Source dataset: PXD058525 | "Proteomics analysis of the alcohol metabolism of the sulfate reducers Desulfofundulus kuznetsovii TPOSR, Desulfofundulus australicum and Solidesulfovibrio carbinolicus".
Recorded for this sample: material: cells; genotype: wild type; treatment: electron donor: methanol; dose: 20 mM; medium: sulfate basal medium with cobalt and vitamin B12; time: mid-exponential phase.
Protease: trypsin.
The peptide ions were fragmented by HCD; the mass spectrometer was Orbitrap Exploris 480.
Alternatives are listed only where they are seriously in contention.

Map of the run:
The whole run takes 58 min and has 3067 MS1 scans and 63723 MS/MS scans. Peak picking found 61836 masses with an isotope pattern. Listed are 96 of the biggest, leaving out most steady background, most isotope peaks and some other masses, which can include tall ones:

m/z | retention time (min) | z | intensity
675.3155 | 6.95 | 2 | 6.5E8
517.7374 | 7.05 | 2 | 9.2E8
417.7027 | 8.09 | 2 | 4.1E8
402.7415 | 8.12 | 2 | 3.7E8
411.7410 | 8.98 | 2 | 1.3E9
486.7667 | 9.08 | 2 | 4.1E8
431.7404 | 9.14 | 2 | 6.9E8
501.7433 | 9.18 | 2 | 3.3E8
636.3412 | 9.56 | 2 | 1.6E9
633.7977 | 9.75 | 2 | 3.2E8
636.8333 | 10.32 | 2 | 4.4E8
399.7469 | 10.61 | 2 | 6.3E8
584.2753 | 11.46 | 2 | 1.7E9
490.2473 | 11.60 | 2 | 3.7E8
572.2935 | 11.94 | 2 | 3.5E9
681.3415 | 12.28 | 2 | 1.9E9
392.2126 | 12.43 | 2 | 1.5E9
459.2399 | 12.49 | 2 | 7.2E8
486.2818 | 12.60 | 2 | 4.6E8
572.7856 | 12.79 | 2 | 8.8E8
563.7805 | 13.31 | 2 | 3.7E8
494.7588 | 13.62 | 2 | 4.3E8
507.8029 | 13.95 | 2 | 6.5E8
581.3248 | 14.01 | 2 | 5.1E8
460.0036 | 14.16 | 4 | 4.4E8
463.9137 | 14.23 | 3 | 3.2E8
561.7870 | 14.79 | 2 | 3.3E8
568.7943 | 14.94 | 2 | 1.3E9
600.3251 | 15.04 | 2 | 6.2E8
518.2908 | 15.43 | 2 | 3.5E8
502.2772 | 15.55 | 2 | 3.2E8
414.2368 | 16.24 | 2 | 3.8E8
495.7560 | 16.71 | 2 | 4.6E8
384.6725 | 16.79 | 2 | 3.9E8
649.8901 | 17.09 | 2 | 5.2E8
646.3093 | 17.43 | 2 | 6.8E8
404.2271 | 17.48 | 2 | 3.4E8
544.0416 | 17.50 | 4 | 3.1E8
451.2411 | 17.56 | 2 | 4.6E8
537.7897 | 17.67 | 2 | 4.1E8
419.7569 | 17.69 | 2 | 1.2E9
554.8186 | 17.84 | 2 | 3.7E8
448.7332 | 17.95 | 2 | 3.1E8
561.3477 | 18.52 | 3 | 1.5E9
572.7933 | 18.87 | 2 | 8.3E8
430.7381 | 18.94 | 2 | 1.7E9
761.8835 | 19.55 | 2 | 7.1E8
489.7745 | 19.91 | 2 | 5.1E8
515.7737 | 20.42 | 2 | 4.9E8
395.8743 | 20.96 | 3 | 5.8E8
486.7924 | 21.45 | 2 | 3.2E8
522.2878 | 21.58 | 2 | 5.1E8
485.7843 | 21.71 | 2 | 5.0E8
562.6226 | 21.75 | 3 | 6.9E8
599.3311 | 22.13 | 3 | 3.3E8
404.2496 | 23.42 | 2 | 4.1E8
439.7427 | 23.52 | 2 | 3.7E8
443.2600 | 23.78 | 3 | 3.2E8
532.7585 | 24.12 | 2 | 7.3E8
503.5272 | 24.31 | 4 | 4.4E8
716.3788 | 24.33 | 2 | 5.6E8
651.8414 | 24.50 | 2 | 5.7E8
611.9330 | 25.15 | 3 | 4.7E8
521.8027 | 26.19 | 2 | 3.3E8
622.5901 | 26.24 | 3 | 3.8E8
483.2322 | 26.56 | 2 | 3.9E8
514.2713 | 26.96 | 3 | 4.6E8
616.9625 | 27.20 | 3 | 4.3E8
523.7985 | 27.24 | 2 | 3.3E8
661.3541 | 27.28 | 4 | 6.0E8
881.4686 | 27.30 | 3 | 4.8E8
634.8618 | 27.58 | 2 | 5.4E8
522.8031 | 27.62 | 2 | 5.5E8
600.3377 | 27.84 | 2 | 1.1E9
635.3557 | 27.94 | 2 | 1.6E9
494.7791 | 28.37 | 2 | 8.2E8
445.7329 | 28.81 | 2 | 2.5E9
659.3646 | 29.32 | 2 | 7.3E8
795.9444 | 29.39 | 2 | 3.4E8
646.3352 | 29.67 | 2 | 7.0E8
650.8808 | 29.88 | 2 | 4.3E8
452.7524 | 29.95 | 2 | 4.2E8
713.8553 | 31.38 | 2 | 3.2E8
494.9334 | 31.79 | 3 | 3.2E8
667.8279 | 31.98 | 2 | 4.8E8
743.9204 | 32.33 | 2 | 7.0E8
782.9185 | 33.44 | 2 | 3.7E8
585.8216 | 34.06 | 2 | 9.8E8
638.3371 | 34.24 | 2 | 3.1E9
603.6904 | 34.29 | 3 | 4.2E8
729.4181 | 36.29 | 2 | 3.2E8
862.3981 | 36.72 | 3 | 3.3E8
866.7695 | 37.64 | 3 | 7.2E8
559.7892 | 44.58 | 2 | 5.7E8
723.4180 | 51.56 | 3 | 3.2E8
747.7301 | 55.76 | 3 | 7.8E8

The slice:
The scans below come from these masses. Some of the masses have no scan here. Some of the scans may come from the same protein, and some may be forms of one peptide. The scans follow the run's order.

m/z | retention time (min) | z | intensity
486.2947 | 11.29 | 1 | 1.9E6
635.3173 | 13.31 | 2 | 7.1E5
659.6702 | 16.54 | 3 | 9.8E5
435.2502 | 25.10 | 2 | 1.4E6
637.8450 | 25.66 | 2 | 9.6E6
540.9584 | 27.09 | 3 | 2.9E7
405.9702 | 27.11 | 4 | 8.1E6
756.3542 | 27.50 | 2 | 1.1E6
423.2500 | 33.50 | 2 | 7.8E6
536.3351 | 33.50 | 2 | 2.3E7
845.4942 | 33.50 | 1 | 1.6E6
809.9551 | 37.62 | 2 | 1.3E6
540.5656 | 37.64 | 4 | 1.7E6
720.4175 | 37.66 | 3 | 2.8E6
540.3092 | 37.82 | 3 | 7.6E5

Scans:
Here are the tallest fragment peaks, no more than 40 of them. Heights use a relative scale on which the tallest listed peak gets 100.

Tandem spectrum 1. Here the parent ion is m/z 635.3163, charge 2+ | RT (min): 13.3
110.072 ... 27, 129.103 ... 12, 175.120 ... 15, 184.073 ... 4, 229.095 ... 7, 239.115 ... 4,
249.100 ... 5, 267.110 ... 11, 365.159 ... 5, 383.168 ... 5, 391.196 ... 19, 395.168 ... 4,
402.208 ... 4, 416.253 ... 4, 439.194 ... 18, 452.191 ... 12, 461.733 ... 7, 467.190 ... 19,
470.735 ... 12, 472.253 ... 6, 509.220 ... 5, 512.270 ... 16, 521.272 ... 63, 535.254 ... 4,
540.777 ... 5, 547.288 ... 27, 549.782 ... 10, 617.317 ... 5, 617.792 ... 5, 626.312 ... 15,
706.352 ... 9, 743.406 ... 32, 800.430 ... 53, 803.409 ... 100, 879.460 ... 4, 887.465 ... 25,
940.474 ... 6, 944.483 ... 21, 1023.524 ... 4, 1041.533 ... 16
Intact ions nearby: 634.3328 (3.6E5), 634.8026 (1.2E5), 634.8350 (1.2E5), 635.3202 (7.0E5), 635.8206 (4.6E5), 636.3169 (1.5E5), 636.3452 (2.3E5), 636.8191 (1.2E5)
Peak identities:
175.120,y1
391.196,y3
547.288,y5
743.406,y7
800.430,y8
887.465,y9
944.483,y10
1041.533,y11
521.272,y11++
549.782,y12++
229.095,b4
383.168,b6
472.253,y4-H2O
1023.524,y11-H2O
512.270,y11-H2O++
540.777,y12-H2O++
365.159,b6-H2O
452.191,b7-H2O
509.220,b8-H2O
626.312,prec-H2O++
Peptide call: GGGGPGSGPVGVSER [99%]
From: glycine dehydrogenase (aminomethyl-transferring) (C3Y92_06230, A0A4P6HNV1, Solidesulfovibrio carbinolicus)

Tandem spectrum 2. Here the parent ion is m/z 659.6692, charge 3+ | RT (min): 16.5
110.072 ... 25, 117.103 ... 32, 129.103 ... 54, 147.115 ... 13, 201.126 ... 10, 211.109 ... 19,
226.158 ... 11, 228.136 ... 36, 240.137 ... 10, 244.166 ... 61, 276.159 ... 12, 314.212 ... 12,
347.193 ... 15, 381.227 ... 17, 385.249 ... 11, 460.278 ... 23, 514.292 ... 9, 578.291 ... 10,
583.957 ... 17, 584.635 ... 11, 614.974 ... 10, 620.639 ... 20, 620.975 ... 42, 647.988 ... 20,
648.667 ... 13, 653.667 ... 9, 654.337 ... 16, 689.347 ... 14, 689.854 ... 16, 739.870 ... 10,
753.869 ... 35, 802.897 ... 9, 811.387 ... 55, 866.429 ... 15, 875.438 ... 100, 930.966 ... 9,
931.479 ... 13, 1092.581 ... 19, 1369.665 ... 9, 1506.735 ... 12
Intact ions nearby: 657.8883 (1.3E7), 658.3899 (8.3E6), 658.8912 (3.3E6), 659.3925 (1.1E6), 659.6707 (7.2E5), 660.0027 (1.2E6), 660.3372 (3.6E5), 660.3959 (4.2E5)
Peak identities:
147.115,y1
244.166,y2
381.227,y3
689.347,y12++
1506.735,y13
753.869,y13++
811.387,y14++
875.438,y15++
583.957,y15+++
228.136,b2
129.103,y1-H2O
226.158,y2-H2O
866.429,y15-H2O++
211.109,b2-NH3
653.667,prec-H2O+++
201.126,SL internal
110.072,Imm-H
689.854,y12++ iso1
Peptide call: VQKDEAGRFSLSYDHPK [90%]
From: glycine dehydrogenase (aminomethyl-transferring) (C3Y92_06230, A0A4P6HNV1, Solidesulfovibrio carbinolicus)

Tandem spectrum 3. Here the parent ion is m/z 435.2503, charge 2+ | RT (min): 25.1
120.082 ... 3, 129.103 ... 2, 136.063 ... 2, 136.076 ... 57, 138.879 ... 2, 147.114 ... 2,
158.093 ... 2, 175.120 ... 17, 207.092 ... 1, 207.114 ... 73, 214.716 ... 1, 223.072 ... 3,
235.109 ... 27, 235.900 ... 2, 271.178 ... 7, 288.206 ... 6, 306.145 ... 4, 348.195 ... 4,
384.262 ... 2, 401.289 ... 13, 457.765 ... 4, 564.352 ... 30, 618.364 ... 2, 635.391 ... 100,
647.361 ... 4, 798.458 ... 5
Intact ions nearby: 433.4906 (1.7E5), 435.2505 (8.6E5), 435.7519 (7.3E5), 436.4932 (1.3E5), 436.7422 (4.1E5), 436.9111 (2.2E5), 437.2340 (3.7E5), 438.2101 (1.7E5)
Peak identities:
175.120,y1
288.206,y2
401.289,y3
564.352,y4
635.391,y5
798.458,y6
235.109,b2
306.145,b3
158.093,y1-NH3
271.178,y2-NH3
384.262,y3-NH3
618.364,y5-NH3
207.114,a2
348.195,AYI internal
136.076,Imm-Y
Peptide call: AYAYILR [99%]
From: glycine dehydrogenase (aminomethyl-transferring) (C3Y92_06230, A0A4P6HNV1, Solidesulfovibrio carbinolicus)

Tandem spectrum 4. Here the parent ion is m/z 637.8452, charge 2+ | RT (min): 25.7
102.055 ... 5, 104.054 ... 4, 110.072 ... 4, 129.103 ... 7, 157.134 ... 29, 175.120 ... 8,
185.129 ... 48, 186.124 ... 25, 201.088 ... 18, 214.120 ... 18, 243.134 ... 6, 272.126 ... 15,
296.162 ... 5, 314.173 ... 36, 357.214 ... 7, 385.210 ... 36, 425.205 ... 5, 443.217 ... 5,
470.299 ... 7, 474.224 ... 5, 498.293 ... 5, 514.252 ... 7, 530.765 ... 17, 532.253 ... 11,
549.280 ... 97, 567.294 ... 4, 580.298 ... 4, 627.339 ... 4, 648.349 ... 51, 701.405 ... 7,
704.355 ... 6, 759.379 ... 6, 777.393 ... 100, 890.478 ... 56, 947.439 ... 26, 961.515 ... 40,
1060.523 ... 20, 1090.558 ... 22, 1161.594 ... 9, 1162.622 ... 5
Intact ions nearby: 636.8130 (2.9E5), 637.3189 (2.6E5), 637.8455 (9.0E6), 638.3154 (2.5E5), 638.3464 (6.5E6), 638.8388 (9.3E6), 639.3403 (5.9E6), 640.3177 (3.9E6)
Peak identities:
175.120,y1
549.280,y4
648.349,y5
777.393,y6
890.478,y7
961.515,y8
1090.558,y9
1161.594,y10
185.129,b2
314.173,b3
385.210,b4
498.293,b5
627.339,b6
532.253,y4-NH3
759.379,y6-H2O
296.162,b3-H2O
157.134,a2
357.214,a4
470.299,a5
201.088,AE internal
243.134,IE internal
272.126,AEA internal
443.217,EAIE internal
102.055,Imm-E
Peptide call: LAEAIEVPYNR [99%]
From: glycine dehydrogenase (aminomethyl-transferring) (C3Y92_06230, A0A4P6HNV1, Solidesulfovibrio carbinolicus)

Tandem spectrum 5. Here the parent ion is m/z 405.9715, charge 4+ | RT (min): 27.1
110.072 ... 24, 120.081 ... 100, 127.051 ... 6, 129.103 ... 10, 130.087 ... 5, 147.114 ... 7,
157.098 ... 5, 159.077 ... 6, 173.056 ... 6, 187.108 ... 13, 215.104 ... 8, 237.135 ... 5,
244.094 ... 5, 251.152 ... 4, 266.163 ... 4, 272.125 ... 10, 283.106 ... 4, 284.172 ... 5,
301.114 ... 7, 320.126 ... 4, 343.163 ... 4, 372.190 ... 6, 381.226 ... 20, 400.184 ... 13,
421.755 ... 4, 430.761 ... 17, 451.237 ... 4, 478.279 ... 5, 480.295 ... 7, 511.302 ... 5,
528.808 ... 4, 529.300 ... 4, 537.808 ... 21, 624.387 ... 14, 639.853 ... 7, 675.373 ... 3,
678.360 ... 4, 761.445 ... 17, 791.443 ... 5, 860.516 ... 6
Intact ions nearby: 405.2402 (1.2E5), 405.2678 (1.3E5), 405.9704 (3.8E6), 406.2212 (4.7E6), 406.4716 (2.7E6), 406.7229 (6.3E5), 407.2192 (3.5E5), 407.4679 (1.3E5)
Peak identities:
147.114,y1
284.172,y2
511.302,y4
624.387,y5
761.445,y6
381.226,y6++
860.516,y7
430.761,y7++
480.295,y8++
537.808,y9++
639.853,y11++
675.373,y12++
157.098,b2
272.125,b3
343.163,b4
400.184,b5
130.087,y1-NH3
266.163,y2-H2O
528.808,y9-H2O++
529.300,y9-NH3++
129.103,a2
372.190,a5
173.056,GD internal
187.108,DV-CO internal
215.104,DV internal
237.135,VH internal
244.094,GDA internal
251.152,HL internal
301.114,GDAG internal
320.126,GFD internal
478.279,HLNL internal
110.072,Imm-H
120.081,Imm-F
Peptide call: VGDAGFDVVHLNLHK [99%]
From: glycine dehydrogenase (aminomethyl-transferring) (C3Y92_06230, A0A4P6HNV1, Solidesulfovibrio carbinolicus)

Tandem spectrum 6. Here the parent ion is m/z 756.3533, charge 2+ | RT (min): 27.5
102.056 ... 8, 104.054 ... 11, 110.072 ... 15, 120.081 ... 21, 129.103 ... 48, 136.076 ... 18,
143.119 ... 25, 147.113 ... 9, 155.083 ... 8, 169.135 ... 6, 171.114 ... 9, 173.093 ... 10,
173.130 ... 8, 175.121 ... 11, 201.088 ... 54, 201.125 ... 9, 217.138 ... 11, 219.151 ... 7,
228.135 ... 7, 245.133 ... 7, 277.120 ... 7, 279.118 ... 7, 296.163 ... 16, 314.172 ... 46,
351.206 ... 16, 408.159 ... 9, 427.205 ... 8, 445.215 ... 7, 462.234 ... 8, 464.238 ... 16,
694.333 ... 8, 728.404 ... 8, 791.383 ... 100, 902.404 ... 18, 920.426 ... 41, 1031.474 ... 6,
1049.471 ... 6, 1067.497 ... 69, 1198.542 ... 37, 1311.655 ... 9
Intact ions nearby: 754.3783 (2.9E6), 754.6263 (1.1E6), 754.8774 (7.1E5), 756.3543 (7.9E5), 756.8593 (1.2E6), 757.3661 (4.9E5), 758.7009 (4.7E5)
Peak identities:
147.113,y1
464.238,y4
694.333,y6
791.383,y7
920.426,y8
1067.497,y9
1198.542,y10
201.088,b2
314.172,b3
445.215,b4
129.103,y1-H2O
902.404,y8-H2O
1049.471,y9-H2O
296.163,b3-H2O
427.205,b4-H2O
102.056,a1
173.093,a2
217.138,LM-CO internal
245.133,LM internal
277.120,FE internal
279.118,MF internal
408.159,MFE internal
104.054,Imm-M
120.081,Imm-F
Peptide call: EALMFEPTETESK [99%]
From: glycine dehydrogenase (aminomethyl-transferring) (C3Y92_06230, A0A4P6HNV1, Solidesulfovibrio carbinolicus)

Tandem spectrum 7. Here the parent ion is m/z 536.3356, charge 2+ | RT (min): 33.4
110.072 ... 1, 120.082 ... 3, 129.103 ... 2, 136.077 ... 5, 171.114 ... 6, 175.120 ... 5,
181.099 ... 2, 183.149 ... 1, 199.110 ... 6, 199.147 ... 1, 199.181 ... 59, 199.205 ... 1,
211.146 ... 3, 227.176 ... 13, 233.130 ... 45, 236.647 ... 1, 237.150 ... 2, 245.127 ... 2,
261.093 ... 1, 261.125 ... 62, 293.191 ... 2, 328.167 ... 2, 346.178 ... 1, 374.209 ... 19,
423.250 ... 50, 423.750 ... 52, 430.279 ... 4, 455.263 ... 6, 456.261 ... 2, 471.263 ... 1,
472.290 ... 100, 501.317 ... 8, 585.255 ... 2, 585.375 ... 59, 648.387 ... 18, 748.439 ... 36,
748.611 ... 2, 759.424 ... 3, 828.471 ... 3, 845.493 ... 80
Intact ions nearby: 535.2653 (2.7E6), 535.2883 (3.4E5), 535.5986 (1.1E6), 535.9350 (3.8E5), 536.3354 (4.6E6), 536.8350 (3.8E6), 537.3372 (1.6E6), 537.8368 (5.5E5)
Peak identities:
175.120,y1
472.290,y4
236.647,y4++
585.375,y5
293.191,y5++
748.439,y6
845.493,y7
423.250,y7++
227.176,b2
245.127,y2-NH3
455.263,y4-NH3
828.471,y7-NH3
199.181,a2
183.149,IP-CO internal
211.146,IP internal
233.130,PY-CO internal
261.125,PY internal
374.209,IPY internal
471.263,PYLP internal
136.077,Imm-Y
423.750,y7++ iso1
Peptide call: LIPYLPISR [99%]
From: glycine dehydrogenase (aminomethyl-transferring) (C3Y92_06230, A0A4P6HNV1, Solidesulfovibrio carbinolicus)

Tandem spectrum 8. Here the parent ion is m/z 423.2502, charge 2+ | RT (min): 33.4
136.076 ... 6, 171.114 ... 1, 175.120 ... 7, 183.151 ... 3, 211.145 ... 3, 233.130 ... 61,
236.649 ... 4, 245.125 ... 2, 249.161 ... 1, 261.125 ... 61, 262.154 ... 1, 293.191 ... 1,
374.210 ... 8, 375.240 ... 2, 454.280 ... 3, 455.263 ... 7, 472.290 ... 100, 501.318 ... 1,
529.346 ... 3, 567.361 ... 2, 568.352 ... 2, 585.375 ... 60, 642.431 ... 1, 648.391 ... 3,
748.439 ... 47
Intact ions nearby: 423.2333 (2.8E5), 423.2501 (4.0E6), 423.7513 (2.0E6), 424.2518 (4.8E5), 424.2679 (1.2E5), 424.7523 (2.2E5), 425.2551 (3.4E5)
Against scan 7, the neutral mass is about 226.17 Da lighter. The two peak together, so the shorter may have broken off the longer in the ion source. Recurring here: scan 7's y1, y4, y4++, y5, y5++ and y6.
Peak identities:
175.120,y1
262.154,y2
375.240,y3
472.290,y4
236.649,y4++
585.375,y5
293.191,y5++
748.439,y6
261.125,b2
374.210,b3
245.125,y2-NH3
454.280,y4-H2O
455.263,y4-NH3
567.361,y5-H2O
568.352,y5-NH3
233.130,a2
183.151,LP-CO internal
211.145,LP internal
136.076,Imm-Y
Peptide call: PYLPISR [99%]
From: glycine dehydrogenase (aminomethyl-transferring) (C3Y92_06230, A0A4P6HNV1, Solidesulfovibrio carbinolicus)

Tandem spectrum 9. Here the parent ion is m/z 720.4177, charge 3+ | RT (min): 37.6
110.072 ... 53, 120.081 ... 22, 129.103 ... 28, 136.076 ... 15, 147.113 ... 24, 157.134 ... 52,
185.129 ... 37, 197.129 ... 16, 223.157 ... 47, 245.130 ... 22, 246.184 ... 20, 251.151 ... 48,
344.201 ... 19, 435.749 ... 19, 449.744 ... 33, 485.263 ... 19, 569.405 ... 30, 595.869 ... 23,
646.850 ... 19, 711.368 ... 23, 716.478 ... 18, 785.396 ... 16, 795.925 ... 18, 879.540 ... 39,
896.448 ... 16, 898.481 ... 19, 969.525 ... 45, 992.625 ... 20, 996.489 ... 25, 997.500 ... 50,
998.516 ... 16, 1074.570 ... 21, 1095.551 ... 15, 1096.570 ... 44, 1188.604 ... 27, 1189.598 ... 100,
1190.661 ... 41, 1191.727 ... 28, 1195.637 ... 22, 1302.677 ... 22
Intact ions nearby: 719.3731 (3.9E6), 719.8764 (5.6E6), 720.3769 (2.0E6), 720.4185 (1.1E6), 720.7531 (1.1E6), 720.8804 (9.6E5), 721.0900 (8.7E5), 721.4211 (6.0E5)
Peak identities:
147.113,y1
246.184,y2
569.405,y5
716.478,y6
879.540,y7
992.625,y8
595.869,y10++
185.129,b2
898.481,b8
449.744,b8++
969.525,b9
485.263,b9++
795.925,b14++
129.103,y1-H2O
157.134,a2
245.130,FP internal
110.072,Imm-H
120.081,Imm-F
136.076,Imm-Y
Peptide call: ALLDKGYHAPTIYFPLIVK [99%]
From: glycine dehydrogenase (aminomethyl-transferring) (C3Y92_06230, A0A4P6HNV1, Solidesulfovibrio carbinolicus)

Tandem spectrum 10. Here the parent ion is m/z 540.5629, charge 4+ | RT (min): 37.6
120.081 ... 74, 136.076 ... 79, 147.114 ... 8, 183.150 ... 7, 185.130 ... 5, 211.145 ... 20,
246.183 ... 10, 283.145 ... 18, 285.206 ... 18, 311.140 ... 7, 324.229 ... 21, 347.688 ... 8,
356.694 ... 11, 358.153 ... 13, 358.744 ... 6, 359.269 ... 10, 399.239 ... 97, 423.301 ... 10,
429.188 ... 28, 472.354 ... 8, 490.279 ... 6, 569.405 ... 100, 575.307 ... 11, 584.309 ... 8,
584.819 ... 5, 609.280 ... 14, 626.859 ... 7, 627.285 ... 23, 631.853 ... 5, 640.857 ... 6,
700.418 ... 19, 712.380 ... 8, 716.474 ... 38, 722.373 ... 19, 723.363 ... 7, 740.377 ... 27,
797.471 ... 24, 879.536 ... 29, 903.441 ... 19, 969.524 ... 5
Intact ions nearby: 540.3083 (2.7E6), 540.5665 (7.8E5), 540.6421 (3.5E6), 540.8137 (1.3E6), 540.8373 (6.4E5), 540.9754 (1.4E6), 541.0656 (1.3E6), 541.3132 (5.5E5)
The same neutral mass as scan 9, at another charge and at about the same time. Shared peaks include that scan's b2, b9, y1, y2, y5, y6 and y7.
Peak identities:
147.114,y1
246.183,y2
359.269,y3
472.354,y4
569.405,y5
285.206,y5++
716.474,y6
358.744,y6++
879.536,y7
185.130,b2
969.524,b9
584.309,b11++
640.857,b12++
575.307,b11-H2O++
631.853,b12-H2O++
183.150,PL-CO internal
211.145,PL internal
283.145,YF-CO internal
311.140,YF internal
324.229,PLI internal
358.153,GYH internal
423.301,PLIV internal
429.188,GYHA internal
120.081,Imm-F
136.076,Imm-Y
Peptide call: ALLDKGYHAPTIYFPLIVK [99%]
From: glycine dehydrogenase (aminomethyl-transferring) (C3Y92_06230, A0A4P6HNV1, Solidesulfovibrio carbinolicus)

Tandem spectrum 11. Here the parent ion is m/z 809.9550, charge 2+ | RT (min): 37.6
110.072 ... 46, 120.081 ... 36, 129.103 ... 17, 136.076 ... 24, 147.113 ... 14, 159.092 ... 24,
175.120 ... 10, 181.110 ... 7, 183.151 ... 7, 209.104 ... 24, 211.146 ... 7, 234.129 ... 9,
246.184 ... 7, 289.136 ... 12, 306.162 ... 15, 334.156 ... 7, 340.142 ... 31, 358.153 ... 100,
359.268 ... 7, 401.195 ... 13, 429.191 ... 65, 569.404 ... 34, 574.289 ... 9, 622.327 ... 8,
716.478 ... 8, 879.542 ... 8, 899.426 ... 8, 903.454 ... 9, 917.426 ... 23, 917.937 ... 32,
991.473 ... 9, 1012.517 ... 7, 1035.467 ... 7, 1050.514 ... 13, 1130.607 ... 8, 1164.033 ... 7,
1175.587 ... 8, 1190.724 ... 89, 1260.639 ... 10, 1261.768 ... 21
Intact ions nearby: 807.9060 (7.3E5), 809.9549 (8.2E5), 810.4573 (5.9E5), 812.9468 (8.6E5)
Against scan 10, this peptide measures about 540.33 Da lighter. Recurring here: that scan's y1, y2, y3, y5, y6 and y7. Moved by the same mass: scan 10's b9 to 429.191 (b4 here).
Peak identities:
147.113,y1
246.184,y2
359.268,y3
569.404,y5
716.478,y6
879.542,y7
1190.724,y10
1261.768,y11
358.153,b3
429.191,b4
903.454,b8
1050.514,b9
574.289,b10++
1260.639,b11
129.103,y1-H2O
340.142,b3-H2O
401.195,a4
181.110,HA-CO internal
183.151,PL-CO internal
209.104,HA internal
211.146,PL internal
622.327,PTIYF internal
110.072,Imm-H
120.081,Imm-F
136.076,Imm-Y
Peptide call: GYHAPTIYFPLIVK [99%]
From: glycine dehydrogenase (aminomethyl-transferring) (C3Y92_06230, A0A4P6HNV1, Solidesulfovibrio carbinolicus)

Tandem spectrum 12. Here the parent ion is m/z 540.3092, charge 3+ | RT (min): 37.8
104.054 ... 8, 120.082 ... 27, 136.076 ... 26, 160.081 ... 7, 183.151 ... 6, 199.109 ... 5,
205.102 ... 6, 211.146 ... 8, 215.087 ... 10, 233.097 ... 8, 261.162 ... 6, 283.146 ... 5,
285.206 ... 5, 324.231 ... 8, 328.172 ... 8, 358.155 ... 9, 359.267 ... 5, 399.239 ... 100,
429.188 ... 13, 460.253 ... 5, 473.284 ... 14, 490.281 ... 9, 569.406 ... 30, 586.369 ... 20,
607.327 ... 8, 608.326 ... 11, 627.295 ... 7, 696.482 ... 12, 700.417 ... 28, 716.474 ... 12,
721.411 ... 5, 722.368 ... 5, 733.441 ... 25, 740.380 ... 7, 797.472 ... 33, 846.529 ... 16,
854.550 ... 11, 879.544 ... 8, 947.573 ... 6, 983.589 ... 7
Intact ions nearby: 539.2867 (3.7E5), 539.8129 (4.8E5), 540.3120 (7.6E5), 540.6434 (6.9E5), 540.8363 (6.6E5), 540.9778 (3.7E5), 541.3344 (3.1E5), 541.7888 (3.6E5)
The same neutral mass as scan 11, in a different charge state and at about the same time. Shared peaks include that scan's b3, b4, y3, y5, y6 and y7.
Peak identities:
359.267,y3
569.406,y5
285.206,y5++
716.474,y6
879.544,y7
358.155,b3
429.188,b4
627.295,b6
740.380,b7
722.368,b7-H2O
324.231,PLI internal
120.082,Imm-F
136.076,Imm-Y
Peptide call: GYHAPTIYFPLIVK [99%]
From: glycine dehydrogenase (aminomethyl-transferring) (C3Y92_06230, A0A4P6HNV1, Solidesulfovibrio carbinolicus)
Likely interfering peptide: MTLFIALNR, 2+, precursor 539.81. Ions: b2 233.097, y4 473.284, y5 586.369, y6 733.441, y7 846.529, y8 947.573

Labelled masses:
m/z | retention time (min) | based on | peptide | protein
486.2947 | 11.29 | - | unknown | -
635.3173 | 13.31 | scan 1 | GGGGPGSGPVGVSER | glycine dehydrogenase (aminomethyl-transferring) (A0A4P6HNV1)
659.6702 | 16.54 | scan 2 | VQKDEAGRFSLSYDHPK | glycine dehydrogenase (aminomethyl-transferring) (A0A4P6HNV1)
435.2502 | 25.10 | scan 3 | AYAYILR | glycine dehydrogenase (aminomethyl-transferring) (A0A4P6HNV1)
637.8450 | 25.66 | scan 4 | LAEAIEVPYNR | glycine dehydrogenase (aminomethyl-transferring) (A0A4P6HNV1)
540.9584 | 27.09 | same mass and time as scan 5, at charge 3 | VGDAGFDVVHLNLHK | glycine dehydrogenase (aminomethyl-transferring) (A0A4P6HNV1)
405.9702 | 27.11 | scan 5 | VGDAGFDVVHLNLHK | glycine dehydrogenase (aminomethyl-transferring) (A0A4P6HNV1)
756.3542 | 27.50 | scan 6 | EALMFEPTETESK | glycine dehydrogenase (aminomethyl-transferring) (A0A4P6HNV1)
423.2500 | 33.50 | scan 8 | PYLPISR | glycine dehydrogenase (aminomethyl-transferring) (A0A4P6HNV1)
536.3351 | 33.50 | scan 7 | LIPYLPISR | glycine dehydrogenase (aminomethyl-transferring) (A0A4P6HNV1)
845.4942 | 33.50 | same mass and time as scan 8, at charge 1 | PYLPISR | glycine dehydrogenase (aminomethyl-transferring) (A0A4P6HNV1)
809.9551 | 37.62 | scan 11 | GYHAPTIYFPLIVK | glycine dehydrogenase (aminomethyl-transferring) (A0A4P6HNV1)
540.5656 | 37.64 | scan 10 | ALLDKGYHAPTIYFPLIVK | glycine dehydrogenase (aminomethyl-transferring) (A0A4P6HNV1)
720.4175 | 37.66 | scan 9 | ALLDKGYHAPTIYFPLIVK | glycine dehydrogenase (aminomethyl-transferring) (A0A4P6HNV1)
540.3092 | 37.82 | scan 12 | GYHAPTIYFPLIVK | glycine dehydrogenase (aminomethyl-transferring) (A0A4P6HNV1)

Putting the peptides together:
- Scans 1, 2, 3, 4, 5, 6, 7, 8, 9, 10, 11 and 12: 10 peptides of glycine dehydrogenase (aminomethyl-transferring) (C3Y92_06230, A0A4P6HNV1, Solidesulfovibrio carbinolicus). These scans cover residues 254-268, 275-315, 333-339, 363-373 and 400-431 of its 482 residues.